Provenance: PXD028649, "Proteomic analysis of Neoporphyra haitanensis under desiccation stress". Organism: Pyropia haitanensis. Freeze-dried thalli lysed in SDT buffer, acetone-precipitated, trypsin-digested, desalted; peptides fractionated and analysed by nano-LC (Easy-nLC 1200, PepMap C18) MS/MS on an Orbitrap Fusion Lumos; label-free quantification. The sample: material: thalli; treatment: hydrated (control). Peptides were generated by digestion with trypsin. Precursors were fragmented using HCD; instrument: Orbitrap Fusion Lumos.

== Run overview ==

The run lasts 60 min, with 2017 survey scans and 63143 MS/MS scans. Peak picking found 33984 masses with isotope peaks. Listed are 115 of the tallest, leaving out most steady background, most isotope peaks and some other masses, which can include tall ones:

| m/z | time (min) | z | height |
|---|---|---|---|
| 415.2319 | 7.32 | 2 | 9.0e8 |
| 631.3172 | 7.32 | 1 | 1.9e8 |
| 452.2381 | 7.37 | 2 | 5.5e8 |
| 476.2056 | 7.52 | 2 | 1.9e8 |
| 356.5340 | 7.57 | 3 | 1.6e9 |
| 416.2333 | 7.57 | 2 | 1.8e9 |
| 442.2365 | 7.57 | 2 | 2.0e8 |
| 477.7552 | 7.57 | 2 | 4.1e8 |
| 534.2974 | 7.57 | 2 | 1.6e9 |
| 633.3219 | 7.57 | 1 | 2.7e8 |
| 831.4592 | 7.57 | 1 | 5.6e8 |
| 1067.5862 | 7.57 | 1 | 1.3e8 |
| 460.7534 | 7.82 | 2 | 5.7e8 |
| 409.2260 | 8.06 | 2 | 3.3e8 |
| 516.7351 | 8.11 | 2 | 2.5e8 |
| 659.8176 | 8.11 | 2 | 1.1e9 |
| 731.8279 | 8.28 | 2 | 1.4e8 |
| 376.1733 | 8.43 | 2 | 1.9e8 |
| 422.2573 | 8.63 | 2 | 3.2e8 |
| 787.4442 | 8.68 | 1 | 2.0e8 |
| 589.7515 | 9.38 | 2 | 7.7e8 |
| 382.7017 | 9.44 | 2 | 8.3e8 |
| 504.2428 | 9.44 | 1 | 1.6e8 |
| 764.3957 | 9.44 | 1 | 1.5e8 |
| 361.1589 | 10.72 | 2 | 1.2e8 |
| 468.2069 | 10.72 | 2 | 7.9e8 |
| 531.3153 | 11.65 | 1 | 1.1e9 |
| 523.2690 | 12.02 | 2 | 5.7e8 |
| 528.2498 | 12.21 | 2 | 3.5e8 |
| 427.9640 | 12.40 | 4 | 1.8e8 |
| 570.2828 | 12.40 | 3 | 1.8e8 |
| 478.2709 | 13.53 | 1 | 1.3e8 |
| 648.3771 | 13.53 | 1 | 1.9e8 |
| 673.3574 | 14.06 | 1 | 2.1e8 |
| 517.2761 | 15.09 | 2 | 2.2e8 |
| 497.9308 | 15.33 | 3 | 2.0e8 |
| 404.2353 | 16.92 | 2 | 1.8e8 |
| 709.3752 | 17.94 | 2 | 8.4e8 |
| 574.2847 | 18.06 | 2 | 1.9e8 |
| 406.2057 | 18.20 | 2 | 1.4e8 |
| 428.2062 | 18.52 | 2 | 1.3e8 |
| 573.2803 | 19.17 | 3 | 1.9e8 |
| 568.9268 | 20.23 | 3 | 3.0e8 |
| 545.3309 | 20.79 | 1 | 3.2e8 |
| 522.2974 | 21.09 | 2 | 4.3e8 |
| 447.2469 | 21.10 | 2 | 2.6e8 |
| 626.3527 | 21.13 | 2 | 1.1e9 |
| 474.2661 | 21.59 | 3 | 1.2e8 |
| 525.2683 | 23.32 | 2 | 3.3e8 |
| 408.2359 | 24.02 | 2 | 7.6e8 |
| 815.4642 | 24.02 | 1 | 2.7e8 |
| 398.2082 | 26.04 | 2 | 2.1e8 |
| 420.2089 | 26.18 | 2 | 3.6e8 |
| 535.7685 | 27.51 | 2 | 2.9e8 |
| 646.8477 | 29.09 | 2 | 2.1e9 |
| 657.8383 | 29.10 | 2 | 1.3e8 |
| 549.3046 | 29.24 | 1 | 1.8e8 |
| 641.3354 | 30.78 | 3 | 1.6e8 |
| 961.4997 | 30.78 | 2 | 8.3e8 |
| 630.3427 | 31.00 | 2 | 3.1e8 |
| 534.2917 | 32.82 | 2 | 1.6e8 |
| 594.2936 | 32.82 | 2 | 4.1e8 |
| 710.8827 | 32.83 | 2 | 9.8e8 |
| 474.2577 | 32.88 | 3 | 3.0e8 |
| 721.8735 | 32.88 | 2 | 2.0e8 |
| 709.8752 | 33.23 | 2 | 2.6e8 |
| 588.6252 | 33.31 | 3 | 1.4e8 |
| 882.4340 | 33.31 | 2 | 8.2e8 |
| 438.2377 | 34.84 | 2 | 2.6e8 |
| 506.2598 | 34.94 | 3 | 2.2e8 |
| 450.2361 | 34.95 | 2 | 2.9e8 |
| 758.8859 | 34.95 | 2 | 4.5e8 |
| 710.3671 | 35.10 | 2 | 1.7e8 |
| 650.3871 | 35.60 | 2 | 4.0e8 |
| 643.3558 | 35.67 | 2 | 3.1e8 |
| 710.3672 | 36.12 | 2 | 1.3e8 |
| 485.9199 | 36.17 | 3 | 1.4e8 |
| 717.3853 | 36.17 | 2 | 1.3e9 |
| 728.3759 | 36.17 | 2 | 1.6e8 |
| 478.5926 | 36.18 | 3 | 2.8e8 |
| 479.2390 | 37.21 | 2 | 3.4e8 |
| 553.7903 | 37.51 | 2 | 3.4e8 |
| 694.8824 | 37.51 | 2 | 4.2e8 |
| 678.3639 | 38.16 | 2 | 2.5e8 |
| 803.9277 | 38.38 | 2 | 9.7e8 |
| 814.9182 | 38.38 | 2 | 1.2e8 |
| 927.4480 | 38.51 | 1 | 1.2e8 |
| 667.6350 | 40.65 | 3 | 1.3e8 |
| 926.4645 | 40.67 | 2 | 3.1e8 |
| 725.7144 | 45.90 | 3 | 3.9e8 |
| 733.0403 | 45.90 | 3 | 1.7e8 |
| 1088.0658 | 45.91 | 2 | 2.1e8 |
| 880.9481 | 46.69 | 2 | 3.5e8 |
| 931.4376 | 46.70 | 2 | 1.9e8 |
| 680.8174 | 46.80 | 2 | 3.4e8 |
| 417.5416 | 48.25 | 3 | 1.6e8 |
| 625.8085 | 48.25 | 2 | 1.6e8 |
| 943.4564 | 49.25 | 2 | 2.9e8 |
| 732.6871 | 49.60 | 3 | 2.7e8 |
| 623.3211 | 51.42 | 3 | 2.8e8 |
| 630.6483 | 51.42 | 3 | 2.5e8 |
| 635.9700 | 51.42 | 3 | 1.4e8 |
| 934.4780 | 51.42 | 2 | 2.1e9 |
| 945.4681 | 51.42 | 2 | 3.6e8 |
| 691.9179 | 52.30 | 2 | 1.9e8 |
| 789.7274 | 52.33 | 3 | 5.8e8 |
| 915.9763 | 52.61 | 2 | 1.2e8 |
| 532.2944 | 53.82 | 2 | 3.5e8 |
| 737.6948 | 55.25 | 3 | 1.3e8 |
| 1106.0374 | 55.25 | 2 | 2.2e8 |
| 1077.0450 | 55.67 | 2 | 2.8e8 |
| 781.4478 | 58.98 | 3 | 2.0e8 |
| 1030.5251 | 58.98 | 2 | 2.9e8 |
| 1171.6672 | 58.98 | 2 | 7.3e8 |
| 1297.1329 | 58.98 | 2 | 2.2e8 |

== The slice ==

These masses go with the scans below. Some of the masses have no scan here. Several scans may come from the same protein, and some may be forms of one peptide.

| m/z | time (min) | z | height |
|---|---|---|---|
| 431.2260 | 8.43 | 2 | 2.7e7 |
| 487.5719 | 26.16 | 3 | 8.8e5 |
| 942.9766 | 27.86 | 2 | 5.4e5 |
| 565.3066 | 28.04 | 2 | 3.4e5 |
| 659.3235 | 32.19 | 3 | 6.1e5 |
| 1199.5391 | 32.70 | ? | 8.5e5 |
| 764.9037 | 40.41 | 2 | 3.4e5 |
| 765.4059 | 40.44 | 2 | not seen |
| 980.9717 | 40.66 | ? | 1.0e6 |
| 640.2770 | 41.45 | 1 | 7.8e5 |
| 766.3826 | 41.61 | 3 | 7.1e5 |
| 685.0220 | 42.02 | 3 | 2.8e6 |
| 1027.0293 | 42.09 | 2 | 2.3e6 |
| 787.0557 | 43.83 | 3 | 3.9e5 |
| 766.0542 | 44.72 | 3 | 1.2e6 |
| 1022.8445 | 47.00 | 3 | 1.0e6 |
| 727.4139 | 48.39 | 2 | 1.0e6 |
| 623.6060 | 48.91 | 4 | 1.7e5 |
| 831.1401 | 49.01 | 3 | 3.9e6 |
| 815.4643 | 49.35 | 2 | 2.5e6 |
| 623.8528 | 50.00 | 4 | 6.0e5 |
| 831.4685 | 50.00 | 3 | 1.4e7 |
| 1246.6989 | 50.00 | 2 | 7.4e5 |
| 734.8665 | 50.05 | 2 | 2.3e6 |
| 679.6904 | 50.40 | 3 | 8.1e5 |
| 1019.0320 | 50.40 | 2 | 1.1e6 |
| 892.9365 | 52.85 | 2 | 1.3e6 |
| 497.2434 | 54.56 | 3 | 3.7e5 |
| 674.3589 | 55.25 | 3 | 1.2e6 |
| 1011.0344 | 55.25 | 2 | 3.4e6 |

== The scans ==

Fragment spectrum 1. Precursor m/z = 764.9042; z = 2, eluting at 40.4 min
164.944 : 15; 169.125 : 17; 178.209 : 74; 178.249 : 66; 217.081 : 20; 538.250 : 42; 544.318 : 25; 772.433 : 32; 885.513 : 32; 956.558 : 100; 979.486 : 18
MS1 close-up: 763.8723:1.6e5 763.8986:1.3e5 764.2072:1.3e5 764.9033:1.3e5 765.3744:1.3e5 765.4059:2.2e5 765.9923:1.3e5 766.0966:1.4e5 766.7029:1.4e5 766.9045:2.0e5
Peak labels:
544.318 → y4
772.433 → y6 +LD
885.513 → y7 +L
956.558 → y8 +A
217.081 → b2 +SE
Possible sequences:
- SEEQVALLDLQQR (90%)
From: Uncharacterized protein (I4F81_005644, A0ACC3BZF3, Pyropia yezoensis)

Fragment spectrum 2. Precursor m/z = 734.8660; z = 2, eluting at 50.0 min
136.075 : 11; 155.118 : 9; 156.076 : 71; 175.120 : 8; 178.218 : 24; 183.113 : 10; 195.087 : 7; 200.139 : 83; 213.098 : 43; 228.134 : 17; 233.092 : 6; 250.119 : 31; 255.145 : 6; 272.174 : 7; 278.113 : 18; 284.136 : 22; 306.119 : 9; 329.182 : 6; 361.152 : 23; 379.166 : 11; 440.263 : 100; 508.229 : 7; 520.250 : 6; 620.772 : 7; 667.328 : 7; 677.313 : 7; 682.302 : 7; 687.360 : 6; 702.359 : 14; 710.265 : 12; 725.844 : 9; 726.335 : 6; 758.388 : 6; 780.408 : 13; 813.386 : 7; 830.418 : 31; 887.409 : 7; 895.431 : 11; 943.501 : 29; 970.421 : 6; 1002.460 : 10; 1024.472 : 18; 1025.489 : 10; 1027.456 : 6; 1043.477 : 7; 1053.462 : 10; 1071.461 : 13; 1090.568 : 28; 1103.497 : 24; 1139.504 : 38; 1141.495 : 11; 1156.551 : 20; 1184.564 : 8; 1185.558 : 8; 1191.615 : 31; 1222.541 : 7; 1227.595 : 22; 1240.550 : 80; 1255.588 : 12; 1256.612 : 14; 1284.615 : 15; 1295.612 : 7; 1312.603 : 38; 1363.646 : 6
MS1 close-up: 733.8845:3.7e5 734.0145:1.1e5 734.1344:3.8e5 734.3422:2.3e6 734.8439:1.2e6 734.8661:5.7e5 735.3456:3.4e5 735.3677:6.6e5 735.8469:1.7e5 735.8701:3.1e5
Peak labels:
175.120 → y1 +R
272.174 → y2 +P
440.263 → y4 +PA
702.359 → y6 +FD
830.418 → y7 +Q
943.501 → y8 +L
1090.568 → y9 +F
1191.615 → y10 +T
278.113 → b2 +NY
379.166 → b3 +T
255.145 → y2-NH3
813.386 → y7-NH3
361.152 → b3-H2O
250.119 → a2
136.075 → imm. Y
Possible sequences:
- NYTFLQFDPAPR (99%)
From: Uncharacterized protein (I4F81_003711, A0ACC3BUI7, Pyropia yezoensis)

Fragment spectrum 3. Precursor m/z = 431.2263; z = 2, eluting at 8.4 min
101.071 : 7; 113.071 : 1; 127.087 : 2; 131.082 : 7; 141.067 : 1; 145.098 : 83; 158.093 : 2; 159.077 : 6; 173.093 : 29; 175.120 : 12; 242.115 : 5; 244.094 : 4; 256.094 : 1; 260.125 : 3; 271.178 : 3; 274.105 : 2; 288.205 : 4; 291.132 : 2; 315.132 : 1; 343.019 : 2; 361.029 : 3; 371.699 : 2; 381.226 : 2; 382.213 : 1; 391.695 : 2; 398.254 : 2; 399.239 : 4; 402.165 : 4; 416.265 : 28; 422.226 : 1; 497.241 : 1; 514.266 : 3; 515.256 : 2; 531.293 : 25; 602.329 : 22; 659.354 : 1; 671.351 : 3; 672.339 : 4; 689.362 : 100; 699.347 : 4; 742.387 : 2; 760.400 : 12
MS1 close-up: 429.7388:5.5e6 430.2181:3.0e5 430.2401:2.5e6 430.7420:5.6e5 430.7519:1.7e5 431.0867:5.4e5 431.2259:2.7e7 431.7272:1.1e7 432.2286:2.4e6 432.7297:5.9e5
Peak labels:
175.120 → y1 +R
288.205 → y2 +L
416.265 → y3 +Q
531.293 → y4 +D
602.329 → y5 +A
689.362 → y6 +S
760.400 → y7 +A
173.093 → b2 +TA
260.125 → b3 +S
158.093 → y1-NH3
271.178 → y2-NH3
398.254 → y3-H2O
399.239 → y3-NH3
514.266 → y4-NH3
671.351 → y6-H2O
672.339 → y6-NH3
742.387 → y7-H2O
371.699 → y7-H2O(2+)
242.115 → b3-H2O
145.098 → a2
422.226 → precursor-H2O(2+)
131.082 → int AS-CO
141.067 → int AS-H2O
159.077 → int AS
244.094 → int DQ
256.094 → int SAD-H2O
274.105 → int SAD
315.132 → int ADQ
402.165 → int SADQ
101.071 → imm. Q
Possible sequences:
- TASADQLR (99%)
From: Carbonic anhydrase (A0A075WUA8, Pyropia haitanensis)

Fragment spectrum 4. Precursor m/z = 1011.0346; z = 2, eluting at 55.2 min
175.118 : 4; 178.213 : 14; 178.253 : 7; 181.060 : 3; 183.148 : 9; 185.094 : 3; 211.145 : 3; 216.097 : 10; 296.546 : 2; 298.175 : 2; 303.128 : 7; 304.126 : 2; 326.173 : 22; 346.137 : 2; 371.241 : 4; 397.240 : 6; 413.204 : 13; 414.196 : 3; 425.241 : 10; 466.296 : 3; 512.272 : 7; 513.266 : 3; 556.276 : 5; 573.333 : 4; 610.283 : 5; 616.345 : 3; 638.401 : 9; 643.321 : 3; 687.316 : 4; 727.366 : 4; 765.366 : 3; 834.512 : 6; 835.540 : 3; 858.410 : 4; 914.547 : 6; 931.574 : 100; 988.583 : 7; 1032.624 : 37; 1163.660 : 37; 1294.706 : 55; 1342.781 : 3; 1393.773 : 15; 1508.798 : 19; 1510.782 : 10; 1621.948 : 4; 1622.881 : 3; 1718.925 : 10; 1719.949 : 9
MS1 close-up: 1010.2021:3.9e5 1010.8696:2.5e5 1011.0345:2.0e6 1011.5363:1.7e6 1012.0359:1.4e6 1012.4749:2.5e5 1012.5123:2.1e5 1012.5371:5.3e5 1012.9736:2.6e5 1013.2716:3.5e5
Peak labels:
175.118 → y1 +R
371.241 → y3 +PV
638.401 → y6 +GPL
834.512 → y8 +PV
931.574 → y9 +P
466.296 → y9(2+)
1032.624 → y10 +T
1163.660 → y11 +M
1294.706 → y12 +M
1393.773 → y13 +V
1508.798 → y14 +D
1718.925 → y16 +PI
216.097 → b2 +SQ
303.128 → b3 +S
513.266 → b5 +PI
727.366 → b7 +DV
858.410 → b8 +M
914.547 → y9-NH3
573.333 → y11-H2O(2+)
610.283 → b6-H2O
183.148 → int PI-CO
185.094 → int SP
211.145 → int PI
298.175 → int SPI
326.173 → int PID
413.204 → int SPID
425.241 → int PIDV
Possible sequences:
- SQSPIDVMMTPPVGPLPVR (99%)
From: Carbonic anhydrase (A0A075WUA8, Pyropia haitanensis)

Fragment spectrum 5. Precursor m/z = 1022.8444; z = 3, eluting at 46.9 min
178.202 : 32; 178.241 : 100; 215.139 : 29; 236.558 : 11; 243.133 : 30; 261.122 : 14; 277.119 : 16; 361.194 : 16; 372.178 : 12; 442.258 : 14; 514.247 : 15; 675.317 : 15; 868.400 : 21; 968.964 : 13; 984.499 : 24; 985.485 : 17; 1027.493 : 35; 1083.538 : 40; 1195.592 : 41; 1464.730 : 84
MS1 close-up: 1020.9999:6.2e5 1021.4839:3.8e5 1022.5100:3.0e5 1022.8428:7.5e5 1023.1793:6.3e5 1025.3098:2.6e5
Peak labels:
442.258 → y4
1027.493 → y11
514.247 → y11(2+)
1195.592 → y13 +PA
1464.730 → y16 +PAT
243.133 → b2 +EL
984.499 → b18(2+)
215.139 → a2
261.122 → int PY
277.119 → int FE
Possible sequences:
- ELFEPYGEVTSIHVPATPAPSGSDAAPTPK via the M+1 peak (60%)
- other (40%)
From: Uncharacterized protein (I4F81_003857, A0ACC3BUN7, Pyropia yezoensis), if the peptide is right

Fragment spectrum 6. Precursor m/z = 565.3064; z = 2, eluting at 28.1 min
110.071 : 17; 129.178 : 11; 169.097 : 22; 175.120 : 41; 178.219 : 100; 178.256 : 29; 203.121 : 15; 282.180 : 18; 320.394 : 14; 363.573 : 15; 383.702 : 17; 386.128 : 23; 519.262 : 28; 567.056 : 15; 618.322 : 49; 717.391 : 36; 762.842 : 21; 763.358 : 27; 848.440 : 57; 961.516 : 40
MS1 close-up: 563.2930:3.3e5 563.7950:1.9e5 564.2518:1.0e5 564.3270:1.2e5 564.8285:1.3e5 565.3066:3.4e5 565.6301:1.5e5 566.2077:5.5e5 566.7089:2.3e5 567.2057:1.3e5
Peak labels:
175.120 → y1 +R
618.322 → y6
717.391 → y7 +V
848.440 → y8 +M
961.516 → y9 +L
169.097 → b2 +AP
282.180 → b3 +L
Possible sequences:
- APLMVVGTADR (99%)
From: Uncharacterized protein (I4F81_007330, A0ACC3C3W4, Pyropia yezoensis)

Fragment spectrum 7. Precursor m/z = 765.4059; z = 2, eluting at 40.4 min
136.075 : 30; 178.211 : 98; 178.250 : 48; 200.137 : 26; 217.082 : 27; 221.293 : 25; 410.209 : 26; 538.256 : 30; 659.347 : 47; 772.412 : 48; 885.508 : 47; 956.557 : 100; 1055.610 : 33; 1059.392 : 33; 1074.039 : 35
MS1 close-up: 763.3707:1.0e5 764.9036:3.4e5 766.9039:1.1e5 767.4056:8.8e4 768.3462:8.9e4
Peak labels:
659.347 → y5
885.508 → y7 +LL
956.557 → y8 +A
1055.610 → y9 +V
217.082 → b2 +SE
Possible sequences:
- SEEQVALLDLQQR via the M+1 peak (90%)
From: Uncharacterized protein (I4F81_005644, A0ACC3BZF3, Pyropia yezoensis)

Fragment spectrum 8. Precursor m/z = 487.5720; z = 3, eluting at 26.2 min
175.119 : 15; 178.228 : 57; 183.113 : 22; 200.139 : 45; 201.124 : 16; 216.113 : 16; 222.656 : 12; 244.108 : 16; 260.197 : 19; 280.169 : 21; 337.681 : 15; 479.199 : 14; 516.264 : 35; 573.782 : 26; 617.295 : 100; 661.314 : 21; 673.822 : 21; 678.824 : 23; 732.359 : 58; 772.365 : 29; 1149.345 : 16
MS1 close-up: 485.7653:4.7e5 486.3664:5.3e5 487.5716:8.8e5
Peak labels:
175.119 → y1 +R
222.656 → y3(2+) +RL
280.169 → y4(2+) +D
337.681 → y5(2+) +D
516.264 → y8(2+) +EID
573.782 → y9(2+) +D
617.295 → y10(2+) +S
673.822 → y11(2+) +L
772.365 → y6-NH3
200.139 → a2
183.113 → int LS-H2O
201.124 → int LS
Possible sequences:
- NLSDEIDDDRLR (99%)
From: Uncharacterized protein (I4F81_003857, A0ACC3BUN7, Pyropia yezoensis)

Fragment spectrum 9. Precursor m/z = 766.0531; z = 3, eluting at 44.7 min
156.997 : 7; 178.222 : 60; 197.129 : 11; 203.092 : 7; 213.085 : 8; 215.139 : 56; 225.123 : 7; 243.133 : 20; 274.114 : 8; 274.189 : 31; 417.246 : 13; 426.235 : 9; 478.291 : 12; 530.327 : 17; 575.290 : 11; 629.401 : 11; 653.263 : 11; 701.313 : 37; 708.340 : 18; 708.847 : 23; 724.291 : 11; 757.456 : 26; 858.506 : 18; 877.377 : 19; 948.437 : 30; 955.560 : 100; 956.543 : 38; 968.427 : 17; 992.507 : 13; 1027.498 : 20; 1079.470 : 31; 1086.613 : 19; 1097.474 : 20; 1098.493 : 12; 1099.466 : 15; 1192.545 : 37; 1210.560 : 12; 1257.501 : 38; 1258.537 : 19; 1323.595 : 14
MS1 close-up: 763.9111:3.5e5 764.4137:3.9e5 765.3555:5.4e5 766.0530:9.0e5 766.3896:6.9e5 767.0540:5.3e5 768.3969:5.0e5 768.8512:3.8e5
Peak labels:
417.246 → y4
530.327 → y5 +L
629.401 → y6 +V
757.456 → y7 +Q
858.506 → y8 +T
955.560 → y9 +P
478.291 → y9(2+)
1086.613 → y10 +M
1027.498 → y19(2+)
243.133 → b2 +EL
1097.474 → b10
1210.560 → b11 +L
225.123 → b2-H2O
877.377 → b8-H2O
1079.470 → b10-H2O
1192.545 → b11-H2O
1323.595 → b12-H2O
215.139 → a2
426.235 → int PTQV
Possible sequences:
- ELASQNDHAMLMPTQVLNGVK (90%)
From: Carbonic anhydrase (A0A075WUA8, Pyropia haitanensis)

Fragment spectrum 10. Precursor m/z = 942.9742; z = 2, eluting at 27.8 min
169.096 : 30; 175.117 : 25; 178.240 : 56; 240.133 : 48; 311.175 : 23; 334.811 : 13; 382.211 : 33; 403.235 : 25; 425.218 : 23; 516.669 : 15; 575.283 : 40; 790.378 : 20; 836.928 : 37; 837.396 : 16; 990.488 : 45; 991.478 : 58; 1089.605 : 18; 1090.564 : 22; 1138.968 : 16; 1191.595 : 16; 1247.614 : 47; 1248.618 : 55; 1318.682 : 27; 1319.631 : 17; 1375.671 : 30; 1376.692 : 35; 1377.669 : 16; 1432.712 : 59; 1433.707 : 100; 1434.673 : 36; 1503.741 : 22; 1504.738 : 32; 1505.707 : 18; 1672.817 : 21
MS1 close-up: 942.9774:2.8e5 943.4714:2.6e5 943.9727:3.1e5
Peak labels:
175.117 → y1 +R
403.235 → y3 +LD
575.283 → y5 +GD
790.378 → y7 +TN
990.488 → y9 +SL
1247.614 → y12 +GTV
1318.682 → y13 +A
1375.671 → y14 +G
1432.712 → y15 +G
1503.741 → y16 +A
311.175 → b4
382.211 → b5 +A
240.133 → int AAP
425.218 → int PAAGGA
1248.618 → y12 isotope
1433.707 → y15 isotope
1504.738 → y16 isotope
Possible sequences:
- AAAPAAGGAGTVSLTNGDLDR (99%)
From: Uncharacterized protein (I4F81_003711, A0ACC3BUI7, Pyropia yezoensis)

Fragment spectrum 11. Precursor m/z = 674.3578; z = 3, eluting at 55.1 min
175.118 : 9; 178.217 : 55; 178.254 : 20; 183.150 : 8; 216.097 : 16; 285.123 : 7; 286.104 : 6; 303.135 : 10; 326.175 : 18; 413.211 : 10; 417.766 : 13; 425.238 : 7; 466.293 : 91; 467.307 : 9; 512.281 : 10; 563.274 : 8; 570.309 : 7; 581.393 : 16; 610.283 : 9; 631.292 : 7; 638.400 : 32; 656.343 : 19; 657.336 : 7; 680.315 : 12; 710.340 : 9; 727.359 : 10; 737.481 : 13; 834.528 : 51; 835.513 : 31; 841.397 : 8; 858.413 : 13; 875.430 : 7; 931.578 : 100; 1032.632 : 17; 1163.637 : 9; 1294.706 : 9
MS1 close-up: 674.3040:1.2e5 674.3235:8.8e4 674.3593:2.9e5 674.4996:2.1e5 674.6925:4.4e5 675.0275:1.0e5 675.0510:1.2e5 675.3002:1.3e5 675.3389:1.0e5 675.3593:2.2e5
Same neutral mass as scan 4, in a different charge state and at about the same time. Recurring here: scan 4's b8, y1, y6, y8, y9, y9(2+), y10 and y12.
Peak labels:
175.118 → y1 +R
638.400 → y6
737.481 → y7 +V
834.528 → y8 +P
417.766 → y8(2+)
931.578 → y9 +P
466.293 → y9(2+)
1032.632 → y10 +T
1294.706 → y12 +MM
216.097 → b2 +SQ
303.135 → b3 +S
727.359 → b7
858.413 → b8 +M
467.307 → y4-NH3
285.123 → b3-H2O
286.104 → b3-NH3
610.283 → b6-H2O
710.340 → b7-NH3
841.397 → b8-NH3
326.175 → int PID
Possible sequences:
- SQSPIDVMMTPPVGPLPVR (99%)
From: Carbonic anhydrase (A0A075WUA8, Pyropia haitanensis)

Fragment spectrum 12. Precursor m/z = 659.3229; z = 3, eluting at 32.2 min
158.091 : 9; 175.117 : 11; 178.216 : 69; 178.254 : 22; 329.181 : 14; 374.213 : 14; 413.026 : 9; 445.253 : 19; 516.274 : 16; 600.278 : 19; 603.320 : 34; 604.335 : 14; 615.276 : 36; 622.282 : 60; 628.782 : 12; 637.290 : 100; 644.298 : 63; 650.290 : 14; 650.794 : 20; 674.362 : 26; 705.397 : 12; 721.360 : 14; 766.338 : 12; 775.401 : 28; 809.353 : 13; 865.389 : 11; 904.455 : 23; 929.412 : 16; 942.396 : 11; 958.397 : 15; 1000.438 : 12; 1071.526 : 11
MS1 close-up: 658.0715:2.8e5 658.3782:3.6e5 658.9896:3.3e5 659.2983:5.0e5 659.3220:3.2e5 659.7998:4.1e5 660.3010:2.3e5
Peak labels:
175.117 → y1 +R
374.213 → y4 +AAG
445.253 → y5 +A
603.320 → y7 +SA
674.362 → y8 +A
775.401 → y9 +T
904.455 → y10 +E
600.278 → b6
1071.526 → b11
158.091 → a2
Possible sequences:
- NANVSNDTAALETASAAAAGR via the M+1 peak (90%)
From: Uncharacterized protein (I4F81_003857, A0ACC3BUN7, Pyropia yezoensis)

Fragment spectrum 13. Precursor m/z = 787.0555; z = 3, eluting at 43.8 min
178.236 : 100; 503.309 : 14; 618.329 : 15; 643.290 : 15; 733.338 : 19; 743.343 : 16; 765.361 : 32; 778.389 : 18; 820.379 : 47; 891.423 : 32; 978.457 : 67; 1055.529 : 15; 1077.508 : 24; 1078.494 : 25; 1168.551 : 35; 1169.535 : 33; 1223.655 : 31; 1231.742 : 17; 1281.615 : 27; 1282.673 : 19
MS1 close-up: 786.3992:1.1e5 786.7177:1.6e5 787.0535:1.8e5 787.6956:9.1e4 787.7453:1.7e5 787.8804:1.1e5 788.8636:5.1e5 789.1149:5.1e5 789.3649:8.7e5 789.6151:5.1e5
Peak labels:
618.329 → y5
733.338 → y6 +D
820.379 → y7 +S
891.423 → y8 +A
978.457 → y9 +S
1077.508 → y10 +V
1168.551 → b10
1281.615 → b11 +I
Possible sequences:
- TVSFHPESPWIVSASDDQTVR via the M+1 peak (90%)
From: Uncharacterized protein (I4F81_005644, A0ACC3BZF3, Pyropia yezoensis)

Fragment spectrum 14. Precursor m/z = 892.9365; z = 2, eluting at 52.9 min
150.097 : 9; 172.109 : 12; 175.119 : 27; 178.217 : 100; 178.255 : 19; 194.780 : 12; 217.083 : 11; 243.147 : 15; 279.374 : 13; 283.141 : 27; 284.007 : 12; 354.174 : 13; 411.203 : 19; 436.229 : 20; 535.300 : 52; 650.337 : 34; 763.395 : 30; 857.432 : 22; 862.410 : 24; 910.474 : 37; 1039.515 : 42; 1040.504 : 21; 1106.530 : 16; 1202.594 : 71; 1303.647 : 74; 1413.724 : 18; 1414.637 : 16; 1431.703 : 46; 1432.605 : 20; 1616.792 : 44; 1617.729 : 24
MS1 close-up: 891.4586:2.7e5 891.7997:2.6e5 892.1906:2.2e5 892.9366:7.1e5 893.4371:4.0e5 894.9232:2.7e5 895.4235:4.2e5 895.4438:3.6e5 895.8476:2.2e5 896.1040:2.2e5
Peak labels:
175.119 → y1 +R
436.229 → y3 +FN
535.300 → y4 +V
650.337 → y5 +D
763.395 → y6 +I
910.474 → y7 +F
1039.515 → y8 +E
1202.594 → y9 +Y
1303.647 → y10 +T
1431.703 → y11 +Q
1616.792 → y13 +GQ
857.432 → y14(2+) +P
354.174 → b4
1414.637 → y11-NH3
283.141 → int PGQ
Possible sequences:
- APGQQTYEFIDVFNR (99%)
From: Uncharacterized protein (I4F81_011339, A0ACC3CGG7, Pyropia yezoensis)

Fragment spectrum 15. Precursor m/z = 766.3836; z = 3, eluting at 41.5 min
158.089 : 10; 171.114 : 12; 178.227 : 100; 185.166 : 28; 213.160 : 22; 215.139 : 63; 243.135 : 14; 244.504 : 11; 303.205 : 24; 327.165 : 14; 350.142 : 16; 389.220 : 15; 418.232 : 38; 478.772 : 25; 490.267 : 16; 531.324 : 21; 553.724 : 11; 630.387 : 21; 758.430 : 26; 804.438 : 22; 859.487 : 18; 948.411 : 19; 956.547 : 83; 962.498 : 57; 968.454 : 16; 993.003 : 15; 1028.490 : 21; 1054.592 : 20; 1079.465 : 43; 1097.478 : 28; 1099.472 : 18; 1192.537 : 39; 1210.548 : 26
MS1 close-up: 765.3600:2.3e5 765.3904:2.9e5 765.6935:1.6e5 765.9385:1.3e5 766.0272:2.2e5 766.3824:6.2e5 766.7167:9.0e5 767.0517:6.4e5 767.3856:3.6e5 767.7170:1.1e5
Compared with scan 9, the neutral mass is about 0.99 Da heavier. The peaks in common include that scan's b2, b10 and b11. Shifted by that mass: that scan's y4 to 418.232, y5 to 531.324, y6 to 630.387, y7 to 758.430, y8 to 859.487.
Peak labels:
303.205 → y3 +GVK
418.232 → y4 +N(+0.98)
531.324 → y5 +L
630.387 → y6 +V
758.430 → y7 +Q
859.487 → y8 +T
956.547 → y9 +P
478.772 → y9(2+)
243.135 → b2 +EL
1097.478 → b10
1210.548 → b11 +L
948.411 → b9-H2O
1079.465 → b10-H2O
1192.537 → b11-H2O
215.139 → a2
185.166 → int VL-CO
213.160 → int VL
327.165 → int PTQ
Possible sequences:
- ELASQNDHAMLMPTQVLN(+0.98)GVK (99%)
From: Carbonic anhydrase (A0A075WUA8, Pyropia haitanensis)

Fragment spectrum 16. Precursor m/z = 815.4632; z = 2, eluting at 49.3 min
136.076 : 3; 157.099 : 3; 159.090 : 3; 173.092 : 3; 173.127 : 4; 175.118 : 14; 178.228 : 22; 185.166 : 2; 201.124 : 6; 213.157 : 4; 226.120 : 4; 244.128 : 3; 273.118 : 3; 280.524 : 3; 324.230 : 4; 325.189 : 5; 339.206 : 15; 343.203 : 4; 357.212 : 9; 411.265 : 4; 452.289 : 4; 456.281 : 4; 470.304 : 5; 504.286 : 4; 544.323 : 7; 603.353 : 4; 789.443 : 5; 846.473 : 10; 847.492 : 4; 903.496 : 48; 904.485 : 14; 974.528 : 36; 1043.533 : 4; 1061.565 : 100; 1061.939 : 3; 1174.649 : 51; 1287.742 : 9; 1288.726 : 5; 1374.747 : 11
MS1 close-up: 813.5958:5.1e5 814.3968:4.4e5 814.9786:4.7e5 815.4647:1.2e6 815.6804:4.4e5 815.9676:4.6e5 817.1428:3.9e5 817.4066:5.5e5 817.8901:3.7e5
Peak labels:
175.118 → y1 +R
504.286 → y4 +LTD
603.353 → y5 +V
789.443 → y7 +SV
846.473 → y8 +G
903.496 → y9 +G
974.528 → y10 +A
1061.565 → y11 +S
1174.649 → y12 +L
1287.742 → y13 +L
1374.747 → y14 +S
157.099 → b2 +VG
343.203 → b4 +VS
456.281 → b5 +L
273.118 → y2-NH3
1043.533 → y11-H2O
325.189 → b4-H2O
201.124 → int SL
Possible sequences:
- VGVSLLSAGGSVVLTDR (99%)
From: Carbonic anhydrase (A0A075WUA8, Pyropia haitanensis)

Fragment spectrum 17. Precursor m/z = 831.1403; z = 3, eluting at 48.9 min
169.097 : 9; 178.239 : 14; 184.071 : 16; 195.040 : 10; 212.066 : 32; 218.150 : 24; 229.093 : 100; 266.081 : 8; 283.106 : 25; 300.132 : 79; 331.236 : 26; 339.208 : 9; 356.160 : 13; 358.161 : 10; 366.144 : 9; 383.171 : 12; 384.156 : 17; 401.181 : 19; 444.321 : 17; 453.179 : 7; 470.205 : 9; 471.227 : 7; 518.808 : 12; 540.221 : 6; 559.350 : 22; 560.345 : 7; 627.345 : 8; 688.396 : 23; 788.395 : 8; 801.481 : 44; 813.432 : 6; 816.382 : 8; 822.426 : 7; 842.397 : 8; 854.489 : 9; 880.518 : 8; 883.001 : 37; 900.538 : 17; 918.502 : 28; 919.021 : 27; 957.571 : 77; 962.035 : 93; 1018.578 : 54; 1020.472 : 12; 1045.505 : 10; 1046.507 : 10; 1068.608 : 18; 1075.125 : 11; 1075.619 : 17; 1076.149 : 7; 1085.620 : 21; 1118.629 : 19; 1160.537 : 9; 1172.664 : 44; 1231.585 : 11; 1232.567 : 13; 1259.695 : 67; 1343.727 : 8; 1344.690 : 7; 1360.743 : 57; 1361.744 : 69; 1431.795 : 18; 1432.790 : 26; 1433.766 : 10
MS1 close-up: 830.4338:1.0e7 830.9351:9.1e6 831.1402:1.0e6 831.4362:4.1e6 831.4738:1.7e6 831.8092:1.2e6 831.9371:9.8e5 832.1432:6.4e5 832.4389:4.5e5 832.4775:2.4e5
Peak labels:
880.518 → y8
518.808 → y9(2+) +R
854.489 → y16(2+)
883.001 → y17(2+) +G
918.502 → y18(2+) +A
962.035 → y19(2+) +S
1018.578 → y20(2+) +L
1075.125 → y21(2+) +L
1118.629 → y22(2+) +S
1075.619 → y21(2+) isotope
Possible sequences:
- VGVSLLSAGGSVVLTDRPVQPLNGR (90%)
From: Carbonic anhydrase (A0A075WUA8, Pyropia haitanensis)

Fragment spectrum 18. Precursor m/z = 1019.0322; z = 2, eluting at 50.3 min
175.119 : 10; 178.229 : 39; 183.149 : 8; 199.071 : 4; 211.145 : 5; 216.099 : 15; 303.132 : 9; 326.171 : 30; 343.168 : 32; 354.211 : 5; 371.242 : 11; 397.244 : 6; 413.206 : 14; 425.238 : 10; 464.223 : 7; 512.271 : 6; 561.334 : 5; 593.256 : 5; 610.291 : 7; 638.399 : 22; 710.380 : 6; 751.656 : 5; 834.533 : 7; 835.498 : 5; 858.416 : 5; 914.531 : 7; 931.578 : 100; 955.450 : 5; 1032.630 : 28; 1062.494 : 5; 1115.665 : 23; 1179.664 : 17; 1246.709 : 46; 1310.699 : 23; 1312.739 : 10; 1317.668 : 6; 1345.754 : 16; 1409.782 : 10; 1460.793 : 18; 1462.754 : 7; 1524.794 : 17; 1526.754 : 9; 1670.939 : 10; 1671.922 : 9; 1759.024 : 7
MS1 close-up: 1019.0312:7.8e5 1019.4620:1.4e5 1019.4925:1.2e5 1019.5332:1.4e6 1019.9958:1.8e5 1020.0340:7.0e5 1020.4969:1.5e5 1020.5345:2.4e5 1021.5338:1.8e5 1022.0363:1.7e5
Relative to scan 4, the neutral mass is about 16.00 Da heavier. The peaks in common include that scan's b2, b3, b8, y1, y3, y6, y9 and y10. Moved by the same mass: scan 4's y11 to 1179.664, y12 to 1310.699, y13 to 1409.782, y14 to 1524.794.
Peak labels:
175.119 → y1 +R
371.242 → y3 +PV
638.399 → y6 +GPL
834.533 → y8 +PV
931.578 → y9 +P
1032.630 → y10 +T
1179.664 → y11 +M(+15.99)
1310.699 → y12 +M
1409.782 → y13 +V
1524.794 → y14 +D
216.099 → b2 +SQ
303.132 → b3 +S
858.416 → b8
354.211 → y3-NH3
914.531 → y9-NH3
1115.665 → y11-CH4SO
1246.709 → y12-CH4SO
1460.793 → y14-CH4SO
1670.939 → y16-CH4SO
199.071 → b2-NH3
610.291 → b6-H2O
183.149 → int PI-CO
211.145 → int PI
326.171 → int PID
413.206 → int SPID
425.238 → int PIDV
Possible sequences:
- SQSPIDVMM(+15.99)TPPVGPLPVR (99%)
From: Carbonic anhydrase (A0A075WUA8, Pyropia haitanensis)

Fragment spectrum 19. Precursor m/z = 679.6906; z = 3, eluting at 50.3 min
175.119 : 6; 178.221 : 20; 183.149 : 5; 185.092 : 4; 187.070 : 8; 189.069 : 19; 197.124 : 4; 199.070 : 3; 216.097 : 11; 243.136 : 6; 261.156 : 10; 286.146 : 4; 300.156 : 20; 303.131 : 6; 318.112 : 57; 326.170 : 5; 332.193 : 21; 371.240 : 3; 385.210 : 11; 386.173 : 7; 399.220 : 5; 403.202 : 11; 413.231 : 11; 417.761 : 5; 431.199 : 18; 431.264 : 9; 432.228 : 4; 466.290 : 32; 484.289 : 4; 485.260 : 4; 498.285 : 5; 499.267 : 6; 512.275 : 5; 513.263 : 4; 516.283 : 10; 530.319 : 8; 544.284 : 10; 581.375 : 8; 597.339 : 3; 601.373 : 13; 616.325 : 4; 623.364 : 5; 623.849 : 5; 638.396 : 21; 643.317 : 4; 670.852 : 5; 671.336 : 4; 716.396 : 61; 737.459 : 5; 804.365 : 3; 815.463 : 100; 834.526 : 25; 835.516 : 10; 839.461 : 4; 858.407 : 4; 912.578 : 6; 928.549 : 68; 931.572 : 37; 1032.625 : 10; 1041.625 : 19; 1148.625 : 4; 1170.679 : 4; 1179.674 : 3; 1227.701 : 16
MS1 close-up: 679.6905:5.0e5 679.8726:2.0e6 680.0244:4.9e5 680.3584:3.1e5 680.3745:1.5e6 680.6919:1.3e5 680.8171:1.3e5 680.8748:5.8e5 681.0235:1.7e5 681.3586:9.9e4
The same neutral mass as scan 18, at another charge and at about the same time. The peaks in common include scan 18's b8, y1, y3, y6, y8, y9, y10 and y11.
Peak labels:
175.119 → y1 +R
371.240 → y3 +PV
581.375 → y5 +PL
638.396 → y6 +G
737.459 → y7 +V
834.526 → y8 +P
417.761 → y8(2+)
931.572 → y9 +P
466.290 → y9(2+)
1032.625 → y10 +T
1179.674 → y11 +M(+15.99)
216.097 → b2 +SQ
303.131 → b3 +S
513.263 → b5 +PI
858.407 → b8 +DVM
199.070 → b2-NH3
326.170 → int PID
Possible sequences:
- SQSPIDVMM(+15.99)TPPVGPLPVR (90%)
- SQSPIDVM(+15.99)MTPPVGPLPVR (5%)
Positional isomers that this scan does not fully resolve.
From: Carbonic anhydrase (A0A075WUA8, Pyropia haitanensis)

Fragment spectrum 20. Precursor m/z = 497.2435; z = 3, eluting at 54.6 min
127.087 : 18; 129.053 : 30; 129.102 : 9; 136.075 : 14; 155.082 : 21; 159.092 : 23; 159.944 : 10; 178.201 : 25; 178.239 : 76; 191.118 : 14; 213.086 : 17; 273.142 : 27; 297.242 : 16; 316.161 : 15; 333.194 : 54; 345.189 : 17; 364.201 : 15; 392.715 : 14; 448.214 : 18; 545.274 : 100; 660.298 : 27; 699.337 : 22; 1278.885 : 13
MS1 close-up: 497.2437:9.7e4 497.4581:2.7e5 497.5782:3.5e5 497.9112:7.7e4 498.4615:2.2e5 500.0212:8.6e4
Peak labels:
333.194 → y2 +WK
448.214 → y3 +D
545.274 → y4 +P
273.142 → y4(2+)
660.298 → y5 +D
155.082 → b2 +GP
129.102 → y1-H2O
316.161 → y2-NH3
699.337 → b7-H2O
127.087 → a2
213.086 → int DP
159.092 → imm. W
Possible sequences:
- GPAFWGTLDPDWK (90%)
From: Carbonic anhydrase (A0A075WUA8, Pyropia haitanensis)

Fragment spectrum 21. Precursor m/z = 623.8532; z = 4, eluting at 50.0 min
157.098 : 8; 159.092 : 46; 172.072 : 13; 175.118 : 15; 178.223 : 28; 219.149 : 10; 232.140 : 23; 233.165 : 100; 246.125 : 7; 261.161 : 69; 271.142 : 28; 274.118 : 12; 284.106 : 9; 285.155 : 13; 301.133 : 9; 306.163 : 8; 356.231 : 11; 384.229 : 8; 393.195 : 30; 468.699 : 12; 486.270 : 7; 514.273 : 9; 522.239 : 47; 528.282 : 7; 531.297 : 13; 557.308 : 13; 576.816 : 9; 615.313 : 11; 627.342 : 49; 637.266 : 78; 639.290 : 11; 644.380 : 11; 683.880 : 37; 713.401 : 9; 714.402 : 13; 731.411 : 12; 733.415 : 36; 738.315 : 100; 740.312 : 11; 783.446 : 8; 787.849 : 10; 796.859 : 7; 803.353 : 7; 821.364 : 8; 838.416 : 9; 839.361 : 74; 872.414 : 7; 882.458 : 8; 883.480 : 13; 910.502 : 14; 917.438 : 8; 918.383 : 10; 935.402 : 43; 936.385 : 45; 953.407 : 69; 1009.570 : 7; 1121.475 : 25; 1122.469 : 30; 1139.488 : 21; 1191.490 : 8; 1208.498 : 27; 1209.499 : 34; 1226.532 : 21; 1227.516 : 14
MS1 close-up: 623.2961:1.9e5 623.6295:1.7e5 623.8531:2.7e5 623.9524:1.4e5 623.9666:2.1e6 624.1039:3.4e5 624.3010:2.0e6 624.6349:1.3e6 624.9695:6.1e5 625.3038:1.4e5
Peak labels:
175.118 → y1 +R
232.140 → y2 +G
557.308 → y5 +PLN(+0.98)
576.816 → y10(2+)
627.342 → y11(2+) +T
683.880 → y12(2+) +L
733.415 → y13(2+) +V
883.480 → y17(2+)
157.098 → b2 +VG
910.502 → b11-H2O
1009.570 → b12-H2O
Possible sequences:
- VGVSLLSAGGSVVLTDRPVQPLN(+0.98)GR (85%)
- other (15%)
From: Carbonic anhydrase (A0A075WUA8, Pyropia haitanensis)

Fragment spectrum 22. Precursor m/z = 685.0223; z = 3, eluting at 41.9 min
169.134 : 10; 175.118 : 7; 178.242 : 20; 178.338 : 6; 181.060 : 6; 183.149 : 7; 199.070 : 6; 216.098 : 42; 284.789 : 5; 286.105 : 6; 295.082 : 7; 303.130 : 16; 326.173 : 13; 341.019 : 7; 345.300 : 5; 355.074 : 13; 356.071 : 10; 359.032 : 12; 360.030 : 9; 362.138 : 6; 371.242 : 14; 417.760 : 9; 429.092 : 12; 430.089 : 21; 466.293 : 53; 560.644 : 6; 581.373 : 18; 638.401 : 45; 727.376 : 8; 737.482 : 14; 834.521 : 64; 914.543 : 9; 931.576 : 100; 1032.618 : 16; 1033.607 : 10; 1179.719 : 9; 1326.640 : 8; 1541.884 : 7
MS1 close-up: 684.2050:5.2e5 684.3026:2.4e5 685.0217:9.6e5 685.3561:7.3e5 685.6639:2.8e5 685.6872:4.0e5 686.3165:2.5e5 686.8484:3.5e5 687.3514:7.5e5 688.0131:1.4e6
Relative to scan 19, the neutral mass is about 16.00 Da heavier. The peaks in common include scan 19's y3, y5, y6, y8, y8(2+), y9, y9(2+) and y10.
Peak labels:
175.118 → y1 +R
371.242 → y3 +PV
581.373 → y5 +PL
638.401 → y6 +G
834.521 → y8 +PV
417.760 → y8(2+)
931.576 → y9 +P
466.293 → y9(2+)
1032.618 → y10 +T
216.098 → b2 +SQ
303.130 → b3 +S
727.376 → b7
914.543 → y9-NH3
199.070 → b2-NH3
286.105 → b3-NH3
326.173 → int PID
362.138 → int DVM(+15.99)
Possible sequences:
- SQSPIDVM(+15.99)M(+15.99)TPPVGPLPVR (99%)
From: Carbonic anhydrase (A0A075WUA8, Pyropia haitanensis)

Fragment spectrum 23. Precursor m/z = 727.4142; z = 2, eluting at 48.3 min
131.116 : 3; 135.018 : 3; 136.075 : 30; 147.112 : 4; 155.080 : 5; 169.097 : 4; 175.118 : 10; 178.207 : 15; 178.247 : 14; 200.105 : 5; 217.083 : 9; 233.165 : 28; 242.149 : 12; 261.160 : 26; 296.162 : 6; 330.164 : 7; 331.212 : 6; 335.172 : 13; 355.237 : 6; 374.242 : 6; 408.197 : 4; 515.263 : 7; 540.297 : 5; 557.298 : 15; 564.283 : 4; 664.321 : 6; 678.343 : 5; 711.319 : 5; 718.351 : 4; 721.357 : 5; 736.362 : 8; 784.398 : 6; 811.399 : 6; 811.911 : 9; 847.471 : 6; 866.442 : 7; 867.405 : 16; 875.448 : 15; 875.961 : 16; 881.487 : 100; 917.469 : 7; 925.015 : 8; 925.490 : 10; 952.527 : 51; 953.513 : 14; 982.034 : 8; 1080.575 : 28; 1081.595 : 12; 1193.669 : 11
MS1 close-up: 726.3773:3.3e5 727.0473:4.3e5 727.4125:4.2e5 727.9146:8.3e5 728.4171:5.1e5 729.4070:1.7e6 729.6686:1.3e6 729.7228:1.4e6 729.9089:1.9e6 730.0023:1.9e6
Peak labels:
175.118 → y1 +R
331.212 → y3 +GV
557.298 → y5 +PE
881.487 → y8 +PNL
952.527 → y9 +A
1080.575 → y10 +Q
1193.669 → y11 +L
261.160 → b2 +FL
374.242 → b3 +L
233.165 → a2
169.097 → int AP
200.105 → int QA
242.149 → int LQ
355.237 → int LLQ
Possible sequences:
- FLLQAPNLPEGVR (99%)
From: Uncharacterized protein (I4F81_011339, A0ACC3CGG7, Pyropia yezoensis)

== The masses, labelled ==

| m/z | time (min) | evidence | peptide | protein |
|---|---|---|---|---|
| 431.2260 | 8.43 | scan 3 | TASADQLR | Carbonic anhydrase (A0A075WUA8) |
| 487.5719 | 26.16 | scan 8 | NLSDEIDDDRLR | Uncharacterized protein (A0ACC3BUN7) |
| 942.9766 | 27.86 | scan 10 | AAAPAAGGAGTVSLTNGDLDR | Uncharacterized protein (A0ACC3BUI7) |
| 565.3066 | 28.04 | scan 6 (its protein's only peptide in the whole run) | APLMVVGTADR | Uncharacterized protein (A0ACC3C3W4) (rests on one peptide) |
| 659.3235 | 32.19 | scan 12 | NANVSNDTAALETASAAAAGR via the M+1 peak | Uncharacterized protein (A0ACC3BUN7) |
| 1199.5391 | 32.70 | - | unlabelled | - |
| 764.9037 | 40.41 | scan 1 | SEEQVALLDLQQR | Uncharacterized protein (A0ACC3BZF3) |
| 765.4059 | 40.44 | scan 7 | SEEQVALLDLQQR via the M+1 peak | Uncharacterized protein (A0ACC3BZF3) |
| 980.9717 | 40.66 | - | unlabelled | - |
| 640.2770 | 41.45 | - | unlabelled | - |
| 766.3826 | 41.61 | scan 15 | ELASQNDHAMLMPTQVLN(+0.98)GVK | Carbonic anhydrase (A0A075WUA8) |
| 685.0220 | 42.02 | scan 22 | SQSPIDVM(+15.99)M(+15.99)TPPVGPLPVR | Carbonic anhydrase (A0A075WUA8) |
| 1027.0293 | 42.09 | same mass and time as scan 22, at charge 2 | SQSPIDVM(+15.99)M(+15.99)TPPVGPLPVR | Carbonic anhydrase (A0A075WUA8) |
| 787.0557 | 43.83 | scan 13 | TVSFHPESPWIVSASDDQTVR via the M+1 peak | Uncharacterized protein (A0ACC3BZF3) |
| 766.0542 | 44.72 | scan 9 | ELASQNDHAMLMPTQVLNGVK | Carbonic anhydrase (A0A075WUA8) |
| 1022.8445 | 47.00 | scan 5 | ELFEPYGEVTSIHVPATPAPSGSDAAPTPK via the M+1 peak (uncertain) | Uncharacterized protein (A0ACC3BUN7), if the peptide is right |
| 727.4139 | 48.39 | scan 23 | FLLQAPNLPEGVR | Uncharacterized protein (A0ACC3CGG7) |
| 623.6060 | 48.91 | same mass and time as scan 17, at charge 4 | VGVSLLSAGGSVVLTDRPVQPLNGR | Carbonic anhydrase (A0A075WUA8) |
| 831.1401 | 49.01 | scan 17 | VGVSLLSAGGSVVLTDRPVQPLNGR | Carbonic anhydrase (A0A075WUA8) |
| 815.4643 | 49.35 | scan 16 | VGVSLLSAGGSVVLTDR | Carbonic anhydrase (A0A075WUA8) |
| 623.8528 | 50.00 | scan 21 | VGVSLLSAGGSVVLTDRPVQPLN(+0.98)GR | Carbonic anhydrase (A0A075WUA8) |
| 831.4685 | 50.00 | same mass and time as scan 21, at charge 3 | VGVSLLSAGGSVVLTDRPVQPLN(+0.98)GR | Carbonic anhydrase (A0A075WUA8) |
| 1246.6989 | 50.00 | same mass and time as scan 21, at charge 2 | VGVSLLSAGGSVVLTDRPVQPLN(+0.98)GR | Carbonic anhydrase (A0A075WUA8) |
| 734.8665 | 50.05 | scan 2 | NYTFLQFDPAPR | Uncharacterized protein (A0ACC3BUI7) |
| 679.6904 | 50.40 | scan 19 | SQSPIDVMM(+15.99)TPPVGPLPVR (site uncertain) | Carbonic anhydrase (A0A075WUA8) |
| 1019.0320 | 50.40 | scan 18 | SQSPIDVMM(+15.99)TPPVGPLPVR | Carbonic anhydrase (A0A075WUA8) |
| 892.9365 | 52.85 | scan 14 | APGQQTYEFIDVFNR | Uncharacterized protein (A0ACC3CGG7) |
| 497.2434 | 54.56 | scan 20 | GPAFWGTLDPDWK | Carbonic anhydrase (A0A075WUA8) |
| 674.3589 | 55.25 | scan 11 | SQSPIDVMMTPPVGPLPVR | Carbonic anhydrase (A0A075WUA8) |
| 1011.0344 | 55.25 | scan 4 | SQSPIDVMMTPPVGPLPVR | Carbonic anhydrase (A0A075WUA8) |

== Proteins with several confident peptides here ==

- Scans 1, 7 and 13: 2 peptides of Uncharacterized protein (I4F81_005644, A0ACC3BZF3, Pyropia yezoensis). These scans cover residues 98-118 and 504-516 of its 1289 residues.
- Scans 2 and 10: 2 peptides of Uncharacterized protein (I4F81_003711, A0ACC3BUI7, Pyropia yezoensis). These scans cover residues 48-68 and 341-352 of its 367 residues.
- Scans 3, 4, 9, 11, 15, 16, 17, 18, 19, 20, 21 and 22: 6 peptides of Carbonic anhydrase (A0A075WUA8, Pyropia haitanensis). These scans cover residues 49-61, 68-107, 243-250 and 252-276 of its 287 residues.
- Scans 8 and 12: 2 peptides of Uncharacterized protein (I4F81_003857, A0ACC3BUN7, Pyropia yezoensis). These scans cover residues 450-461 and 705-725 of its 819 residues. Scan 5 may belong here too.
- Scans 14 and 23: 2 peptides of Uncharacterized protein (I4F81_011339, A0ACC3CGG7, Pyropia yezoensis). These scans cover residues 12-26 and 123-135 of its 222 residues.